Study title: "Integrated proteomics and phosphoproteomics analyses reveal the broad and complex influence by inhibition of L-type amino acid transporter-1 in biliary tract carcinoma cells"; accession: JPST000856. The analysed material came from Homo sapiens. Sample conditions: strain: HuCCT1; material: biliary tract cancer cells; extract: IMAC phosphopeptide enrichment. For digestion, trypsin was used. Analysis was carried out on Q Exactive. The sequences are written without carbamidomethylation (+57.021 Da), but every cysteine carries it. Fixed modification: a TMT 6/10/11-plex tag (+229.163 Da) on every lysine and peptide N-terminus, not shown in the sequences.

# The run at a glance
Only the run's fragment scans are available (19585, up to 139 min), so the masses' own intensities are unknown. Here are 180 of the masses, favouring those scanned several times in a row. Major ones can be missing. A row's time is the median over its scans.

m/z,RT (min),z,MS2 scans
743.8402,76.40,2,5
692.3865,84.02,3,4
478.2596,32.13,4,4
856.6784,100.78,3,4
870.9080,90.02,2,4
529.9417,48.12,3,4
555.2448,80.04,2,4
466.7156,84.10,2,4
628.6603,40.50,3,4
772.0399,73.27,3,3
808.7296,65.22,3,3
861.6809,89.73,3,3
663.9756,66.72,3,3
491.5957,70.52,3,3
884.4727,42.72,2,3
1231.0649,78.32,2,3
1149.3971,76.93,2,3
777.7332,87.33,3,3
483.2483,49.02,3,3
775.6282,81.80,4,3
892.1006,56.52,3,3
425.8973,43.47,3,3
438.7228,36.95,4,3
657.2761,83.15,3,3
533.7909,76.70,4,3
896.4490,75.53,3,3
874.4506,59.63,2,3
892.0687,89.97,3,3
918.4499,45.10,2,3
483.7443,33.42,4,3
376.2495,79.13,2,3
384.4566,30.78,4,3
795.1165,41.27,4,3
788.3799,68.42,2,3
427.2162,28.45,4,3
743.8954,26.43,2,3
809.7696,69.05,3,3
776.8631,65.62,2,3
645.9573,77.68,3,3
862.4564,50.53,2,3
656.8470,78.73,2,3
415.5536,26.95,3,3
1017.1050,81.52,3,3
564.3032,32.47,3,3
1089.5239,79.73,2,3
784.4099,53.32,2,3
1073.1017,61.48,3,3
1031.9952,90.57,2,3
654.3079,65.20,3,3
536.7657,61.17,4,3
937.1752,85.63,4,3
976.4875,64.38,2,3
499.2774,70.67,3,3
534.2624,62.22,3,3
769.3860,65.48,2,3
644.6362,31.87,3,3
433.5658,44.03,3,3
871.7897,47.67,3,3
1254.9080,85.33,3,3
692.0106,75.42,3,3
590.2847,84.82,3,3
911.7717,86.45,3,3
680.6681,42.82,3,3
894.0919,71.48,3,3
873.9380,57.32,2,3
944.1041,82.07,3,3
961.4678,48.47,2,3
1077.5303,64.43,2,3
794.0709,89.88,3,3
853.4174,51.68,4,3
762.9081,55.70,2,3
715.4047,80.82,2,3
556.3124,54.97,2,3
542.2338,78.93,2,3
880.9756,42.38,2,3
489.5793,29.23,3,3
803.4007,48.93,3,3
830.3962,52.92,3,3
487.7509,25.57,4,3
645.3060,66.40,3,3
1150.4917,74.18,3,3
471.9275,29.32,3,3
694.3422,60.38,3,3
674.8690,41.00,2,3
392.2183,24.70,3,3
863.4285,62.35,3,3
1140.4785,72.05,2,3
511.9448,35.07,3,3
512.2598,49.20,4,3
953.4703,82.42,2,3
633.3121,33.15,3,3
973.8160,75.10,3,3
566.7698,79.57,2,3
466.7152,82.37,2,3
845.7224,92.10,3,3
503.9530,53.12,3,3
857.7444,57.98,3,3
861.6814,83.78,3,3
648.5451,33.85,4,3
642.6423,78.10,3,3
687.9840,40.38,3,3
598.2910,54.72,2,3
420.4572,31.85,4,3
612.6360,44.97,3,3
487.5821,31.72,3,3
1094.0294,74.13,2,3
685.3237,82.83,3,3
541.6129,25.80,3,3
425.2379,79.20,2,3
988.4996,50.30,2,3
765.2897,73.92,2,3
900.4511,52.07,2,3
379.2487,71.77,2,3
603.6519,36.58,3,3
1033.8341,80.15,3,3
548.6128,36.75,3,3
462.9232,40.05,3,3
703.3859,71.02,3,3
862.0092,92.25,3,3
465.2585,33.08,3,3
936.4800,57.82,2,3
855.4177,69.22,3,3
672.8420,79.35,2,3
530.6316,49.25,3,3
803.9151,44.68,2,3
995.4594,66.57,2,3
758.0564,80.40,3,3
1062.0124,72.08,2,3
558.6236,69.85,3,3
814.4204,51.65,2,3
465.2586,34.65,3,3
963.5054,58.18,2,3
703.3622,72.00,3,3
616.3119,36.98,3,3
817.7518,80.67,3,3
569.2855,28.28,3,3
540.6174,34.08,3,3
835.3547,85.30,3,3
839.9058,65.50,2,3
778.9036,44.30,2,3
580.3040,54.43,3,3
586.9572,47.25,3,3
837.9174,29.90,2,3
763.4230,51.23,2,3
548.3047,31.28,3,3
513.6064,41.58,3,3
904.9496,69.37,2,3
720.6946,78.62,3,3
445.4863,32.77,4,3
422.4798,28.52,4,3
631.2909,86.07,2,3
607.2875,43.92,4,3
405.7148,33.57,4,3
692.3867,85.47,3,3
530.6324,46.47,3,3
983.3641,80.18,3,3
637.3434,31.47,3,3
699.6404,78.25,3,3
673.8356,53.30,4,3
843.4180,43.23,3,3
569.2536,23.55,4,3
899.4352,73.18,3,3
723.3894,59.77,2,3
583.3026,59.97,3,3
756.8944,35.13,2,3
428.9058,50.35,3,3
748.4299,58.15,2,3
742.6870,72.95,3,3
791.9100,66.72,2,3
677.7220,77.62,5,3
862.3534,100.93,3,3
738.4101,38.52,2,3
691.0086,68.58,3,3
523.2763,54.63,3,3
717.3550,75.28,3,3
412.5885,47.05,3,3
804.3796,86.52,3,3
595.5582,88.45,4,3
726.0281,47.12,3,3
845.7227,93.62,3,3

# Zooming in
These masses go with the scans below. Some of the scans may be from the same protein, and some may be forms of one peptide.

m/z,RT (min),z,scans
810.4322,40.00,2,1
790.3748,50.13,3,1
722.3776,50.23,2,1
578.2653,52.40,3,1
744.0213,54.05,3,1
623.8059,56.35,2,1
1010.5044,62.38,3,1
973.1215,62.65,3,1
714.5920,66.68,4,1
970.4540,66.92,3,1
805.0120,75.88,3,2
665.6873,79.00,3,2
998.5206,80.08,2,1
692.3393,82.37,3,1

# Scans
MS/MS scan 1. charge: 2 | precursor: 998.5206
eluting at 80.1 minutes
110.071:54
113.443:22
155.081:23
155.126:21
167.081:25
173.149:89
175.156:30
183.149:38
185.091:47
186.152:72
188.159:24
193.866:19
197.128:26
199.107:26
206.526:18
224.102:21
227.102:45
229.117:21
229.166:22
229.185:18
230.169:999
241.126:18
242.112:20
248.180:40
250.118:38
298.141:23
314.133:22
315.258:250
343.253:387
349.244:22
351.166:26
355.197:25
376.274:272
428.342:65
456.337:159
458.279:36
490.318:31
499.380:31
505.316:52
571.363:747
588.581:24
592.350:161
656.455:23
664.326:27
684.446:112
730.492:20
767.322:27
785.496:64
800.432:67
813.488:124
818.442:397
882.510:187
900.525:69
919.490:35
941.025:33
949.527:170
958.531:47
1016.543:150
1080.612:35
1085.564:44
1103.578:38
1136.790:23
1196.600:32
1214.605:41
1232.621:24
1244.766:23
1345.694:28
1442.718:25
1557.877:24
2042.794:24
ID: LIDLESPT[Phospho]PESQ[Deamidated]K
Match probability: 0.90
Peak labels: int(SP-H2O) = 167.08, int(SP) = 185.09, int(PE-CO) = 199.11, int(PE) = 227.10, int(ID) = 229.12, cleaved tag = 230.17, int(ESP) = 314.13, a1 = 315.26, b1 = 343.25, y1 = 376.27, a2 = 428.34, b2 = 456.34, y2 = 505.32, b3 = 571.36, y3 = 592.35, a4 = 656.46, b4 = 684.45, a5 = 785.50, y5-H2O = 800.43, b5 = 813.49, y5 = 818.44, b6-H2O = 882.51, b6 = 900.53, prec-H3PO4++ = 949.53, b8-H3PO4 = 1080.61, y8-H3PO4 = 1085.56, y9-H3PO4 = 1214.61, y11-H3PO4 = 1442.72

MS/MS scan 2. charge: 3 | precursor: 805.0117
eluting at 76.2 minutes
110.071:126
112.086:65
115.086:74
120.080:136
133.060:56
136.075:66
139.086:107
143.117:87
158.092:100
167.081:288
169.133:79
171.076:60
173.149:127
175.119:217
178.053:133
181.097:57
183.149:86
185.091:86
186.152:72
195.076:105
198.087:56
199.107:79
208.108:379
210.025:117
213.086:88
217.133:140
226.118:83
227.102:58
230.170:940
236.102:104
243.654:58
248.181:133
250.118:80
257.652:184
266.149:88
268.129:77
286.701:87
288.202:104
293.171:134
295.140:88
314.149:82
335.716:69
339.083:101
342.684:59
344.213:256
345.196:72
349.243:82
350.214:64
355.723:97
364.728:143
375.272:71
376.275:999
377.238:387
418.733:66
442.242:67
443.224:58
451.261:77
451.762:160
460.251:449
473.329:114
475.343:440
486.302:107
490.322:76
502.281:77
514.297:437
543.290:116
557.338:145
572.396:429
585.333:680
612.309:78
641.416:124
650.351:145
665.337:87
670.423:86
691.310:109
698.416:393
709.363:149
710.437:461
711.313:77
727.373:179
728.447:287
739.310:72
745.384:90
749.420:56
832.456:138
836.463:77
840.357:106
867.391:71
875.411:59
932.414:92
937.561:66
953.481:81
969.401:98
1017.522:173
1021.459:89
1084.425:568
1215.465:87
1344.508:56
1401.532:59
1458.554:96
ID: FHALS[Phospho]S[Phospho]PQS[Phospho]PFPSTPTSR
Match probability: 0.35
Other contenders: FHALSS[Phospho]PQS[Phospho]PFPST[Phospho]PTSR 0.25; FHALS[Phospho]S[Phospho]PQSPFPST[Phospho]PTSR 0.10
The peaks do not settle the modification site.
Peak labels for the leading candidate: immonium H = 110.07, immonium R-NH3 = 112.09, immonium F = 120.08, y1-NH3 = 158.09, y1 = 175.12, cleaved tag = 230.17, b2++ = 257.65, b3++ = 293.17, a1 = 349.24, b1 = 377.24, y4-H2O = 442.24, y4-NH3 = 443.22, y4 = 460.25, a2 = 486.30, b2 = 514.30, y5-H2O = 543.29, a3 = 557.34, b3 = 585.33, a4 = 670.42, y12++ = 691.31, b4 = 698.42, y7-H2O = 727.37, y7 = 745.38

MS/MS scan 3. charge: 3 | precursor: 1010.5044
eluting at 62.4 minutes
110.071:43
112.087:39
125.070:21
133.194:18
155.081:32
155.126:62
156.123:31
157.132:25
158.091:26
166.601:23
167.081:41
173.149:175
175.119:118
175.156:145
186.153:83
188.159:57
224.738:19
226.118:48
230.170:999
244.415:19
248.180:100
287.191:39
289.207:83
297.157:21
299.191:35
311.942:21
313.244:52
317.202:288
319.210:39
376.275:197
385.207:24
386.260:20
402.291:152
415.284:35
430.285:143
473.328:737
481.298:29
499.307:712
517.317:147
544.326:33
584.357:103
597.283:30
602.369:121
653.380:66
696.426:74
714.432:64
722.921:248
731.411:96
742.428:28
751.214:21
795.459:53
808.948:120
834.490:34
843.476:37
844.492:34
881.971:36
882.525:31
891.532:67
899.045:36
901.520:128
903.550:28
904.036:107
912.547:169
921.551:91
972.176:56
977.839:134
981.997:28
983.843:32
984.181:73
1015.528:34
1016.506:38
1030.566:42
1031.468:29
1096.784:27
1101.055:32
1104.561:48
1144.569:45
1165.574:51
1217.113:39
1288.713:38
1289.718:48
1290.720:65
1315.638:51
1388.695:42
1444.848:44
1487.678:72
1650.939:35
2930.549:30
ID: SLS[Phospho]PGAASSSSGDGDGKEGLEEPK
Match probability: 0.85
Other contenders: SLSPGAASS[Phospho]SSGDGDGKEGLEEPK 0.05
The peaks do not settle the modification site.
Peak labels for the leading candidate: int(PG) = 155.08, int(PGA) = 226.12, cleaved tag = 230.17, a1 = 289.21, int(PGAA) = 297.16, b1 = 317.20, y1 = 376.28, a2 = 402.29, int(GK) = 415.28, b2 = 430.29, y2 = 473.33, b3-H3PO4 = 499.31, int(GKE) = 544.33, y3-H2O = 584.36, b3 = 597.28, y3 = 602.37, b5-H3PO4 = 653.38, y9++ = 722.92, y4 = 731.41, b7-H3PO4 = 795.46, y11++ = 808.95, y5 = 844.49, y6 = 901.52, prec-H3PO4+++ = 977.84, y15++ = 982.00, y16-H2O++ = 1016.51, y7 = 1030.57, b20-H3PO4++ = 1101.06, y18++ = 1104.56, b21-H3PO4++ = 1165.57, y21++ = 1217.11, b13-H3PO4 = 1315.64, y9 = 1444.85, b15-H3PO4 = 1487.68

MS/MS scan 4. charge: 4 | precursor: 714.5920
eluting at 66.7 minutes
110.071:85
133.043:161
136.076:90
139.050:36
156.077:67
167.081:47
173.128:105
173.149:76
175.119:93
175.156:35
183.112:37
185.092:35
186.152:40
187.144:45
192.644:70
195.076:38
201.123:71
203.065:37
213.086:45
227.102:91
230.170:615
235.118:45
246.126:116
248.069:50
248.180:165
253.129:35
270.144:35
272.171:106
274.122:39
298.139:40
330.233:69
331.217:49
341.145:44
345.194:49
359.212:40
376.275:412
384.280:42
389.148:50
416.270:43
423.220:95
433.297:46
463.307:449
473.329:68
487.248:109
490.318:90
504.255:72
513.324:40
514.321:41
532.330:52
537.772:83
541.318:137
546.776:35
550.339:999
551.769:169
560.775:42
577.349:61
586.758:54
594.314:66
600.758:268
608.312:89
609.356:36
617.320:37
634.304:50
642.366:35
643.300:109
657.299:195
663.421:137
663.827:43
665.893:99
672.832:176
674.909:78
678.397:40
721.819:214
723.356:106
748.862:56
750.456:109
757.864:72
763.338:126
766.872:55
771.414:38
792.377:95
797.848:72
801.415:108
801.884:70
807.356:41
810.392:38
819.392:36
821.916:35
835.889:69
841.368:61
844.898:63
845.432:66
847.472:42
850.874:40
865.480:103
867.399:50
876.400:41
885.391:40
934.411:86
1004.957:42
ID: ESSRSS[Phospho]QEIETSSCLDSLSSK
Match probability: 0.40
Other contenders: ESSRS[Phospho]SQEIETSSCLDSLSSK 0.35; ES[Phospho]SRSSQEIETSSCLDSLSSK 0.15; ESS[Phospho]RSSQEIETSSCLDSLSSK 0.10
The peaks do not settle the modification site.
Peak labels for the leading candidate: immonium C(cam) = 133.04, int(SL-CO) = 173.13, int(SL-H2O) = 183.11, int(SL) = 201.12, int(DS) = 203.07, cleaved tag = 230.17, int(CL-CO) = 246.13, int(SC) = 248.07, int(CL) = 274.12, a1 = 331.22, b4++ = 345.19, b1 = 359.21, y1 = 376.28, int(CLD) = 389.15, b6-H3PO4++ = 423.22, y2 = 463.31, b7-H3PO4++ = 487.25, y3-H2O = 532.33, y3 = 550.34, b8-H3PO4++ = 551.77, b8++ = 600.76, b9-H3PO4++ = 608.31, b9++ = 657.30, y4 = 663.42, b10-H3PO4++ = 672.83, b10++ = 721.82, b11-H3PO4++ = 723.36, y5 = 750.46, b11-H2O++ = 763.34, b12-H3PO4++ = 766.87, b13-H3PO4++ = 810.39, b6-H3PO4 = 845.43, y6-H2O = 847.47, y6 = 865.48

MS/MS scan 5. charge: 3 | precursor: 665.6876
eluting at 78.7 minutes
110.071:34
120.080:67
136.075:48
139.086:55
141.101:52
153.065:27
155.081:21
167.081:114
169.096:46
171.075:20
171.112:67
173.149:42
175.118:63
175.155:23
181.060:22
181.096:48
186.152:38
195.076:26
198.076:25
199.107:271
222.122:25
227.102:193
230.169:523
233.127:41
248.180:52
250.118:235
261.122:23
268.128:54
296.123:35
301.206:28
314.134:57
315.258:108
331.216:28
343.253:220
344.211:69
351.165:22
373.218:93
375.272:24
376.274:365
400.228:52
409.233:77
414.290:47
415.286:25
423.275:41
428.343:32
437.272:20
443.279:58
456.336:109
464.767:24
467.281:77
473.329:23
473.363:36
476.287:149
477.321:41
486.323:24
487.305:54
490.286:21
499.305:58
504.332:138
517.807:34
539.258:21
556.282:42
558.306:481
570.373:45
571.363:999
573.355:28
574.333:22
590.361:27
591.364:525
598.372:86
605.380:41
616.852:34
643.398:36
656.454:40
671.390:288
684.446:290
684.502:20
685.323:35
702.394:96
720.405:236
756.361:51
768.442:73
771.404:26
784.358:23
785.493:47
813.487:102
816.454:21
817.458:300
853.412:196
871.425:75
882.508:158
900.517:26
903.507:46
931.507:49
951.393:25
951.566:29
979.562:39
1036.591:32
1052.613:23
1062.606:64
Compared with scan 1, the neutral mass is about 0.99 Da lighter. Recurring here: scan 1's b1, b2, b3, b4, b5 and y1. Moved by the same mass: scan 1's y2 to 504.33, y3 to 591.36, y5 to 817.46.
ID: LIDLES[Phospho]PTPESQK
Match probability: 0.70
Other contenders: LIDLESPT[Phospho]PESQK 0.25
The peaks do not settle the modification site.
Peak labels for the leading candidate: int(PT-CO) = 171.11, int(PT-H2O) = 181.10, int(PT) = 199.11, int(PE) = 227.10, cleaved tag = 230.17, int(PES-H2O) = 296.12, int(PES) = 314.13, a1 = 315.26, b1 = 343.25, y1 = 376.27, y5-H2O++ = 400.23, y5++ = 409.23, a2 = 428.34, b2 = 456.34, y2-H2O = 486.32, y2-NH3 = 487.31, y2 = 504.33, b3 = 571.36, y3-H2O = 573.36, y3-NH3 = 574.33, y3 = 591.36, a4 = 656.45, b4 = 684.45, y4-H2O = 702.39, y4 = 720.41, a5 = 785.49, b5 = 813.49, y5 = 817.46, b6-H3PO4 = 882.51, b7-H3PO4 = 979.56

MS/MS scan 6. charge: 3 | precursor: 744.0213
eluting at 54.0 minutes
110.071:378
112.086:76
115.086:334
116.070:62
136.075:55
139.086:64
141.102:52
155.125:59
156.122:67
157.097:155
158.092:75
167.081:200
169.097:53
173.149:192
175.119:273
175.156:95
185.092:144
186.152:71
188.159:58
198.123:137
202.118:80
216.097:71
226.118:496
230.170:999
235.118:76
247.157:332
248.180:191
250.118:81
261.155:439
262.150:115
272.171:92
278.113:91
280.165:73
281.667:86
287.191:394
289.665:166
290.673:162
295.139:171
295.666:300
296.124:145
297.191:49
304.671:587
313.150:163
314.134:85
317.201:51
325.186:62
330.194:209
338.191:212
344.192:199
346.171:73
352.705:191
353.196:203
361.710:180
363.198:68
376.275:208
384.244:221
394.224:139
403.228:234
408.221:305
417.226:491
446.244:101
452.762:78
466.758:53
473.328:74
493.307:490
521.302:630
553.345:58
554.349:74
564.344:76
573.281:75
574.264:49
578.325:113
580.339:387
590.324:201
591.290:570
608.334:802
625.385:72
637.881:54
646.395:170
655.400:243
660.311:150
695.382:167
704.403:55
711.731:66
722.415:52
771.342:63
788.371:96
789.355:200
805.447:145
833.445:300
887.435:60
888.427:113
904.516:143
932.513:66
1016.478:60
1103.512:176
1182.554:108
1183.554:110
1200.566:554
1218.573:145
ID: GPHSPQVPS[Phospho]Q[Deamidated]VQSPMTSR
Match probability: 0.80
Other contenders: GPHSPQVPSQVQS[Phospho]PMTSR via the M+1 peak 0.05
Peak labels for the leading candidate: immonium H = 110.07, immonium R-NH3 = 112.09, int(SP-CO) = 157.10, y1-NH3 = 158.09, int(SP-H2O) = 167.08, y1 = 175.12, int(SP) = 185.09, int(PQ-CO) = 198.12, int(QS) = 216.10, int(PQ) = 226.12, cleaved tag = 230.17, int(PH) = 235.12, b3++ = 261.16, y2 = 262.15, b1 = 287.19, int(SPQ-H2O) = 295.14, b4-H2O++ = 295.67, b4++ = 304.67, int(SPQ) = 313.15, int(PQV) = 325.19, b5-H2O++ = 344.19, y3-NH3 = 346.17, b5++ = 353.20, y3 = 363.20, b2 = 384.24, b6-H2O++ = 408.22, b6++ = 417.23, b7++ = 466.76, a3 = 493.31, b3 = 521.30, y5-H2O = 573.28, y5-NH3 = 574.26, a4 = 580.34, b4-H2O = 590.32, y5 = 591.29, b4 = 608.33, y6-H2O = 660.31, y7-H2O = 788.37, y7-NH3 = 789.36, a6 = 805.45, b6 = 833.45, y8-H2O = 887.44, y8-NH3 = 888.43, a7 = 904.52, b7 = 932.51, y9-H2O = 1016.48, y10-H3PO4 = 1103.51, y11-H3PO4 = 1200.57

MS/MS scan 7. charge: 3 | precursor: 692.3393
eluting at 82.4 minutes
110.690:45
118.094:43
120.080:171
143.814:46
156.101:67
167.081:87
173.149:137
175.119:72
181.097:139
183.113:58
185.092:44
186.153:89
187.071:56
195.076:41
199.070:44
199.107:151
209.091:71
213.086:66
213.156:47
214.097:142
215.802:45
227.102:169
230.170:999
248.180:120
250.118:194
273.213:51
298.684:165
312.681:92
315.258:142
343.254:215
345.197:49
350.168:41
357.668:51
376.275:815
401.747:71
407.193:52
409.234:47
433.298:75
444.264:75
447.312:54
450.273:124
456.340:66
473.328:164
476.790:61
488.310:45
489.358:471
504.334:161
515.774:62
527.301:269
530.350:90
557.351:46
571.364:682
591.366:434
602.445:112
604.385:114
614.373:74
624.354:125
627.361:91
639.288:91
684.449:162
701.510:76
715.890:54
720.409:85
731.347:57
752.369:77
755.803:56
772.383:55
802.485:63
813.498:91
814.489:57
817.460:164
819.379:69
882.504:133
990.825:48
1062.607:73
Relative to scan 1, this peptide measures about 78.97 Da heavier. The peaks in common include scan 1's b1, b2, b3, b4, b5 and y1.
ID: LIDLES[Phospho]PT[Phospho]PESQK
Match probability: 0.99
Peak labels: cleaved tag = 230.17, a1 = 315.26, b1 = 343.25, y1 = 376.28, y5++ = 409.23, b2 = 456.34, y2 = 504.33, b3 = 571.36, y3 = 591.37, b4 = 684.45, y4 = 720.41, b5 = 813.50, y5 = 817.46, b6-H3PO4 = 882.50

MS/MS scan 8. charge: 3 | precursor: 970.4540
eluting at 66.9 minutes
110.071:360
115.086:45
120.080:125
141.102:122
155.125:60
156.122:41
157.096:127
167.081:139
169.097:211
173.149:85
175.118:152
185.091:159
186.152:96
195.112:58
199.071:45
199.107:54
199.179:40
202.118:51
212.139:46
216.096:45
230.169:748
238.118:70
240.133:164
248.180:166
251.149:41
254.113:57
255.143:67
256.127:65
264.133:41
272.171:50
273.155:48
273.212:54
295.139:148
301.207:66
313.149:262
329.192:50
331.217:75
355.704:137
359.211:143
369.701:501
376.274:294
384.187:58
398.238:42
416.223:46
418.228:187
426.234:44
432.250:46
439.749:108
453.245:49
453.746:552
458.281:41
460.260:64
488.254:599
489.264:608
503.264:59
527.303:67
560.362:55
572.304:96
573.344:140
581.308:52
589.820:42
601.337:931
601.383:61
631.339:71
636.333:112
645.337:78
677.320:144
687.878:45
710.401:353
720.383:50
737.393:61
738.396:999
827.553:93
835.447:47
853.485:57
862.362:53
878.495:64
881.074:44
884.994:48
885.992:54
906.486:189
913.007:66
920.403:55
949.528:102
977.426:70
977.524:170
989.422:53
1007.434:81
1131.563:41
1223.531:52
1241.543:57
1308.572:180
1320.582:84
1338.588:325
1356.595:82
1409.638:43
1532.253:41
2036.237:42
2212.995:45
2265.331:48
ID: EELHPAAPSQLAPSFSSSS[Phospho]SSSSGPR
Match probability: 0.40
Other contenders: EELHPAAPSQLAPSFSSS[Phospho]SSSSSGPR 0.25; EELHPAAPSQLAPSFSS[Phospho]SSSSSSGPR 0.20; EELHPAAPSQLAPSFS[Phospho]SSSSSSSGPR 0.05
The peaks do not settle the modification site.
Peak labels for the leading candidate: immonium H = 110.07, immonium F = 120.08, int(PA-CO) = 141.10, int(PS-CO) = 157.10, int(PS-H2O) = 167.08, int(PA) = 169.10, y1 = 175.12, int(PS) = 185.09, int(SQ) = 216.10, cleaved tag = 230.17, int(APS-H2O) = 238.12, int(PAA) = 240.13, int(LH) = 251.15, y2-NH3 = 255.14, int(APS) = 256.13, y2 = 272.17, int(PSQ-H2O) = 295.14, int(PSQ) = 313.15, y3 = 329.19, a1 = 331.22, b1 = 359.21, b4++ = 369.70, int(APSQ) = 384.19, y4 = 416.22, b5++ = 418.23, int(PSQL) = 426.23, b6++ = 453.75, a2 = 460.26, b2 = 488.25, b7++ = 489.26, b9-H2O++ = 572.30, a3 = 573.34, b9++ = 581.31, b3 = 601.34, b10-H2O++ = 636.33, b10++ = 645.34, y7 = 677.32, a4 = 710.40, b4-H2O = 720.38, b12++ = 737.39, b4 = 738.40, b5 = 835.45, a6 = 878.50, b6 = 906.49, y10-H3PO4 = 920.40, a7 = 949.53, b7 = 977.52, y11-H3PO4 = 1007.43, y13-H3PO4 = 1241.54, y14-H3PO4 = 1338.59

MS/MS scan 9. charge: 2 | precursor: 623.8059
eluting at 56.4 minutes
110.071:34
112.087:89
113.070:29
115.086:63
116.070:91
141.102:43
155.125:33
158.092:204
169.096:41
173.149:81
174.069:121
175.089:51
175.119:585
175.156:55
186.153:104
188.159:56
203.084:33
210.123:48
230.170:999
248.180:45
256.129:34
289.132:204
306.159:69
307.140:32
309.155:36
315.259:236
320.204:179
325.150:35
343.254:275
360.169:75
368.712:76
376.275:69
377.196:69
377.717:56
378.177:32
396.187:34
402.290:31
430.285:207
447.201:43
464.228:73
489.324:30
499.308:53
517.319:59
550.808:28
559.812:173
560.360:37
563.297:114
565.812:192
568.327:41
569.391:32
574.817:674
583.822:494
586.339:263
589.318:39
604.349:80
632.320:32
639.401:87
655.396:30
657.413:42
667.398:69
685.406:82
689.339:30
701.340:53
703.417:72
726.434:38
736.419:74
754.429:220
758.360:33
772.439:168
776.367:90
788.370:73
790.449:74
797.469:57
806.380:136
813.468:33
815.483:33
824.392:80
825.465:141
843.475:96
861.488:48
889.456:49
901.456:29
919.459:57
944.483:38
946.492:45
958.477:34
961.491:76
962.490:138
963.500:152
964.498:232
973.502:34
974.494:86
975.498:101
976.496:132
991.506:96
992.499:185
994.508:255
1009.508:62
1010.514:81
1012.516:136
ID: LSSS[Phospho]VSAMR
Match probability: 0.90
Peak labels: immonium R-NH3 = 112.09, y1-NH3 = 158.09, y1 = 175.12, cleaved tag = 230.17, y2-NH3 = 289.13, y2 = 306.16, a1 = 315.26, b1 = 343.25, y3-NH3 = 360.17, y3 = 377.20, a2 = 402.29, b2 = 430.29, y4-NH3 = 447.20, y4 = 464.23, a3 = 489.32, b3-H2O = 499.31, b3 = 517.32, y5 = 563.30, prec-H3PO4++ = 574.82, b4-H3PO4 = 586.34, y6-H3PO4 = 632.32, b5-H3PO4 = 685.41, b6-H3PO4 = 772.44, y8-H3PO4 = 806.38, b7-H3PO4 = 843.48

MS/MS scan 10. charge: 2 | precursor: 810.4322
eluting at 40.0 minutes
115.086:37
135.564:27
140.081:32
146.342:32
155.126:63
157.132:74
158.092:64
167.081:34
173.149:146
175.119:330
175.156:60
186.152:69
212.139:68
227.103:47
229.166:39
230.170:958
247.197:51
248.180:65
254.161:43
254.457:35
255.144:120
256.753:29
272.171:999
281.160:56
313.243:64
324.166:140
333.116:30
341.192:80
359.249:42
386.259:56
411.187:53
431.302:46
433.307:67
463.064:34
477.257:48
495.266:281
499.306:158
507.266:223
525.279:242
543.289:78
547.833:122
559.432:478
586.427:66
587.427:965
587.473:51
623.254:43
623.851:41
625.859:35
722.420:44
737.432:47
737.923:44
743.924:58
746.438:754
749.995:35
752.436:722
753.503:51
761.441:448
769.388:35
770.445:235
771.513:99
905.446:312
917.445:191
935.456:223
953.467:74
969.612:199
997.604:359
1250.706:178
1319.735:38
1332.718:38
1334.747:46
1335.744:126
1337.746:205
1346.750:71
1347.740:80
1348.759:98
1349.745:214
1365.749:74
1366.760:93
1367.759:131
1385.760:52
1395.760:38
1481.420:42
ID: no reliable match

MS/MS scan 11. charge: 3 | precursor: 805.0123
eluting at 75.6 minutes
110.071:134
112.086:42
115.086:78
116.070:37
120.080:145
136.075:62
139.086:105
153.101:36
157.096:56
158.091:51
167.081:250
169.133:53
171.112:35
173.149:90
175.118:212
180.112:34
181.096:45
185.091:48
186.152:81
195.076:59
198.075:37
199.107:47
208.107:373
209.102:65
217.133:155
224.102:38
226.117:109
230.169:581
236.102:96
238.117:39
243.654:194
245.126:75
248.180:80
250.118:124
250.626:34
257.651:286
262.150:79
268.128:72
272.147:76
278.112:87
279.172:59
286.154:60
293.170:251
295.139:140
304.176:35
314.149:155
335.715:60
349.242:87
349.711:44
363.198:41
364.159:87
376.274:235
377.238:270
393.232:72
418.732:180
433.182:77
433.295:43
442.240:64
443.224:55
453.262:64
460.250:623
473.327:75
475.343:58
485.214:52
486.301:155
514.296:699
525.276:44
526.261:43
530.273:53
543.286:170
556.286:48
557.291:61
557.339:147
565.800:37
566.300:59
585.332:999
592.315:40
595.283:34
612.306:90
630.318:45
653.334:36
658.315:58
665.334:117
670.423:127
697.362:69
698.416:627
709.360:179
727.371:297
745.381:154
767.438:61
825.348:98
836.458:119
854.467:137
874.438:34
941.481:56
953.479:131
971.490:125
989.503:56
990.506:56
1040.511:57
ID: FHALSS[Phospho]PQS[Phospho]PFPST[Phospho]PTSR
Match probability: 0.90
Other contenders: FHALS[Phospho]SPQS[Phospho]PFPST[Phospho]PTSR 0.05
The peaks do not settle the modification site.
Peak labels for the leading candidate: immonium H = 110.07, immonium R-NH3 = 112.09, immonium F = 120.08, int(PS-CO) = 157.10, y1-NH3 = 158.09, int(PS-H2O) = 167.08, int(PT-CO) = 171.11, y1 = 175.12, int(PT-H2O) = 181.10, int(PS) = 185.09, int(PT) = 199.11, int(HA) = 209.10, int(PQ) = 226.12, cleaved tag = 230.17, y2-NH3 = 245.13, b2++ = 257.65, y2 = 262.15, y5-H3PO4++ = 272.15, b3++ = 293.17, a1 = 349.24, b4++ = 349.71, y3 = 363.20, b1 = 377.24, b5++ = 393.23, y4-H2O = 442.24, y4-NH3 = 443.22, y4 = 460.25, a2 = 486.30, b2 = 514.30, y5-H3PO4 = 543.29, a3 = 557.34, b3 = 585.33, y6-H3PO4 = 630.32, a4 = 670.42, b4 = 698.42, y7-H3PO4 = 727.37, b5-H2O = 767.44, y7 = 825.35, b6-H3PO4 = 854.47, y8-H3PO4 = 874.44, y9-H3PO4 = 971.49

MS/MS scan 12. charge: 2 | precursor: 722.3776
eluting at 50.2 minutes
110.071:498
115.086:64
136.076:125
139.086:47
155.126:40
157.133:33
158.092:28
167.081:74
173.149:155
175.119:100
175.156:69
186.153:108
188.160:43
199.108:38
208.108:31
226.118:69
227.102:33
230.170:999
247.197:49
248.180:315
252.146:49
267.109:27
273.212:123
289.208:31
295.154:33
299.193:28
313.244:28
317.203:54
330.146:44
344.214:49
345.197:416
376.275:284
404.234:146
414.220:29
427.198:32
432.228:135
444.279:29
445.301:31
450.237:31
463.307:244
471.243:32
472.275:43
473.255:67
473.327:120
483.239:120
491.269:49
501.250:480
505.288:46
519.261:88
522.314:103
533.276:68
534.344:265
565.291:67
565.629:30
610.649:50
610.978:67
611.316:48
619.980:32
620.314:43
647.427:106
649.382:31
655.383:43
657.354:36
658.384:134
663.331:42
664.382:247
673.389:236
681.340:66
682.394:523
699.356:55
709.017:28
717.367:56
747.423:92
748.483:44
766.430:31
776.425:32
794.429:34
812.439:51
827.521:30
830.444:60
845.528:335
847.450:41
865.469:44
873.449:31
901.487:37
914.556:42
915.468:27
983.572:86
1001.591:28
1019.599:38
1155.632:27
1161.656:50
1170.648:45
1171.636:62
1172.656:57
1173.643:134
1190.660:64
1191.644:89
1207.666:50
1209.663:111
ID: DSS[Phospho]PTLASK
Match probability: 0.98
Peak labels: cleaved tag = 230.17, a1 = 317.20, b1 = 345.20, y1 = 376.28, a2 = 404.23, b2-H2O = 414.22, b2 = 432.23, y2-H2O = 445.30, y2 = 463.31, b3-H3PO4 = 501.25, y3 = 534.34, y4 = 647.43, prec-H3PO4++ = 673.39, b5-H3PO4 = 699.36, y5 = 748.48, b6-H3PO4 = 812.44, y6-H2O = 827.52, y6 = 845.53, y7-H3PO4 = 914.56, y8-H3PO4 = 1001.59

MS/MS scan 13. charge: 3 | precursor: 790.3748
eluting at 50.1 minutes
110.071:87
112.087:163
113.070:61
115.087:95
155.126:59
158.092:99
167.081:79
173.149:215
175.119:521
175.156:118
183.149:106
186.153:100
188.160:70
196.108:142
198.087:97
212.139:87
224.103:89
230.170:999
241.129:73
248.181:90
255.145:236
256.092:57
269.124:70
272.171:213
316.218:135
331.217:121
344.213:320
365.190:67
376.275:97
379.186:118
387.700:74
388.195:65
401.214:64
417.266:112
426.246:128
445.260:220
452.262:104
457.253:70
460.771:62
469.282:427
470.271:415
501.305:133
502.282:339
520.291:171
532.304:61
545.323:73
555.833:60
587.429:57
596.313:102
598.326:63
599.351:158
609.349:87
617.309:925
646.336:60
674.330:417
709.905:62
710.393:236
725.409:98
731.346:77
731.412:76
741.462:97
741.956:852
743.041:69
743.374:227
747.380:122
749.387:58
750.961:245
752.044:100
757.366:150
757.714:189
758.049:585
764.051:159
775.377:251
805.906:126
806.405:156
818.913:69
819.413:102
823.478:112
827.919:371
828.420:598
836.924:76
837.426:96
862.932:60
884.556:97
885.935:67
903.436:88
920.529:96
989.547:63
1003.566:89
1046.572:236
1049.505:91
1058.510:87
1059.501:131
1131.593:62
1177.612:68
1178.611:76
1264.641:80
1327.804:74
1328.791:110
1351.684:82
ID: NTGN[Deamidated]GTQS[Phospho]SMGSPLTRPTPR
Match probability: 0.90
Peak labels: immonium R-NH3 = 112.09, y1-NH3 = 158.09, y1 = 175.12, cleaved tag = 230.17, y2-NH3 = 255.15, y2 = 272.17, a1 = 316.22, b1 = 344.21, a2 = 417.27, b2 = 445.26, y4-H2O = 452.26, y8-NH3++ = 460.77, y8++ = 469.28, y4 = 470.27, b3 = 502.28, y10-H2O++ = 532.30, y5-NH3 = 609.35, b4 = 617.31, a5 = 646.34, b5 = 674.33, y6-NH3 = 710.39, a6 = 747.38, b6-H2O = 757.37, prec-H3PO4+++ = 757.71, b6 = 775.38, y7-NH3 = 823.48, y16-H3PO4++ = 827.92, y16-H3PO4++ M+1 = 828.42, b7 = 903.44, y8-NH3 = 920.53

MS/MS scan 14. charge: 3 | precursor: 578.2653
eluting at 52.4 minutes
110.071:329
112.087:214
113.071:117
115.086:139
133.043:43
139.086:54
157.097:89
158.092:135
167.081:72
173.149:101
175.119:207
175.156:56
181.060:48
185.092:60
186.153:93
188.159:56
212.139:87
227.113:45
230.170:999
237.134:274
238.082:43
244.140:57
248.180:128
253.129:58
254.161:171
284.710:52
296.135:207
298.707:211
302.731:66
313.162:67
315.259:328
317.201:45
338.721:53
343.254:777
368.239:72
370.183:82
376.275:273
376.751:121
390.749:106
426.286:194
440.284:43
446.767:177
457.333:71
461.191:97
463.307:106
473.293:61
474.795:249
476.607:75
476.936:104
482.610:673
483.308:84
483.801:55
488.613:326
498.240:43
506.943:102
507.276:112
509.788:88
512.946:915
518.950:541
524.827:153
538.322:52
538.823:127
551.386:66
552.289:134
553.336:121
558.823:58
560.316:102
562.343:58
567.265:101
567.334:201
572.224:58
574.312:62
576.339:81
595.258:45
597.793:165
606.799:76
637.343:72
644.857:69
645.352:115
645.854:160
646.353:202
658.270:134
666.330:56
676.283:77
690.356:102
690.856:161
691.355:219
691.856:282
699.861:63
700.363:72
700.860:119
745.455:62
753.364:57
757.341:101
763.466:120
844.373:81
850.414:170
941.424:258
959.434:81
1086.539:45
ID: IPRPSVS[Phospho]QGCS[Phospho]R
Match probability: 0.95
Peak labels: immonium R-NH3 = 112.09, immonium C(cam) = 133.04, y1-NH3 = 158.09, y1 = 175.12, cleaved tag = 230.17, y2-H3PO4 = 244.14, b3++ = 298.71, a1 = 315.26, b4-NH3++ = 338.72, b1 = 343.25, b5++ = 390.75, b6++ = 440.28, y4-H3PO4 = 461.19, b7-H3PO4++ = 474.80, b8-H3PO4++ = 538.82, b9-H3PO4++ = 567.33, b5-NH3 = 763.47

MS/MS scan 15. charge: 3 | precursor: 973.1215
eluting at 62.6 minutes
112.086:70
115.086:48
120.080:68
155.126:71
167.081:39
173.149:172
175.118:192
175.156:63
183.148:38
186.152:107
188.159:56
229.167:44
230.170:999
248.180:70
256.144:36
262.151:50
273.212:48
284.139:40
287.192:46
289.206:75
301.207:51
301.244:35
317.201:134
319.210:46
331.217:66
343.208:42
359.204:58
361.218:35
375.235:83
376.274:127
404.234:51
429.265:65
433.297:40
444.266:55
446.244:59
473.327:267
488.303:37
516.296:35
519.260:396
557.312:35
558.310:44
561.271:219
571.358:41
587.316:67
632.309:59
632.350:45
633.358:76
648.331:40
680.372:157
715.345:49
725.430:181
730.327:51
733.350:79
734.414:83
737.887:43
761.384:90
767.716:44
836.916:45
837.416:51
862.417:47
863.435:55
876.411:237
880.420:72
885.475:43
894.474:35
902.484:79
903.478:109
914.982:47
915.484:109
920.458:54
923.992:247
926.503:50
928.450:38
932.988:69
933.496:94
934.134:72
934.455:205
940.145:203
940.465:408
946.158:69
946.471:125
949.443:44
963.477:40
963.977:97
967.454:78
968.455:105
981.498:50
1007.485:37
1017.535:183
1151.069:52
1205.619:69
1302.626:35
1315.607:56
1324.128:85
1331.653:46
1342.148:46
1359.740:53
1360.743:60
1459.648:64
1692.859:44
ID: SSDLEDNRS[Phospho]EDSVRPWTCPK via the M+1 peak
Match probability: 0.99
Peak labels: immonium R-NH3 = 112.09, cleaved tag = 230.17, a1 = 289.21, b1 = 317.20, int(SVR) = 343.21, y1 = 376.27, b2 = 404.23, y2 = 473.33, b3 = 519.26, y7++ = 587.32, b4 = 632.35, y3 = 633.36, y9++ = 680.37, b11-H3PO4++ = 730.33, y4 = 734.41, y10++ = 737.89, b5 = 761.38, y12-H3PO4++ = 836.92, y12-H3PO4++ M+1 = 837.42, b6 = 876.41, y6 = 1017.54, y9 = 1359.74, y9 M+1 = 1360.74, b11-H3PO4 = 1459.65

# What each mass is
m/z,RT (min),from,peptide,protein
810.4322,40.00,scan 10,not assigned,-
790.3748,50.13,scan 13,NTGN[Deamidated]GTQS[Phospho]SMGSPLTRPTPR,CLASP2
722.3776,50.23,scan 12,DSS[Phospho]PTLASK,SIPA1L1
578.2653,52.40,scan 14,IPRPSVS[Phospho]QGCS[Phospho]R,CLASP2
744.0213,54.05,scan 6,GPHSPQVPS[Phospho]Q[Deamidated]VQSPMTSR (modification uncertain),SIPA1L1
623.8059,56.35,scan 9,LSSS[Phospho]VSAMR,CLASP2
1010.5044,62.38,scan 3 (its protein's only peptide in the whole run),SLS[Phospho]PGAASSSSGDGDGKEGLEEPK (site uncertain),AEBP2 (rests on one peptide)
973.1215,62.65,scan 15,SSDLEDNRS[Phospho]EDSVRPWTCPK via the M+1 peak,SIPA1L1
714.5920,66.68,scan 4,ESSRSS[Phospho]QEIETSSCLDSLSSK (site uncertain),SIPA1L1
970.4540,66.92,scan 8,EELHPAAPSQLAPSFSSSS[Phospho]SSSSGPR (site uncertain),SIPA1L1
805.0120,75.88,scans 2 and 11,FHALSS[Phospho]PQS[Phospho]PFPST[Phospho]PTSR (site uncertain),SIPA1L1
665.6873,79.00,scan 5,LIDLES[Phospho]PTPESQK (site uncertain),SIPA1L1
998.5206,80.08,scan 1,LIDLESPT[Phospho]PESQ[Deamidated]K,SIPA1L1
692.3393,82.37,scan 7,LIDLES[Phospho]PT[Phospho]PESQK,SIPA1L1

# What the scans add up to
- Scans 1, 4, 5, 6, 7, 8, 11, 12 and 15: 7 peptides of Signal-induced proliferation-associated 1-like protein 1 (SIPA1L1, O43166). These scans cover residues 92-112, 310-329, 1075-1092, 1446-1471, 1544-1556, 1560-1577 and 1732-1740 of its 1804 residues. Scan 2 may belong here too.
- Scans 9, 13 and 14: 3 peptides of CLIP-associating protein 2 (CLASP2, O75122). These scans cover residues 519-530, 582-590 and 881-900 of its 1294 residues.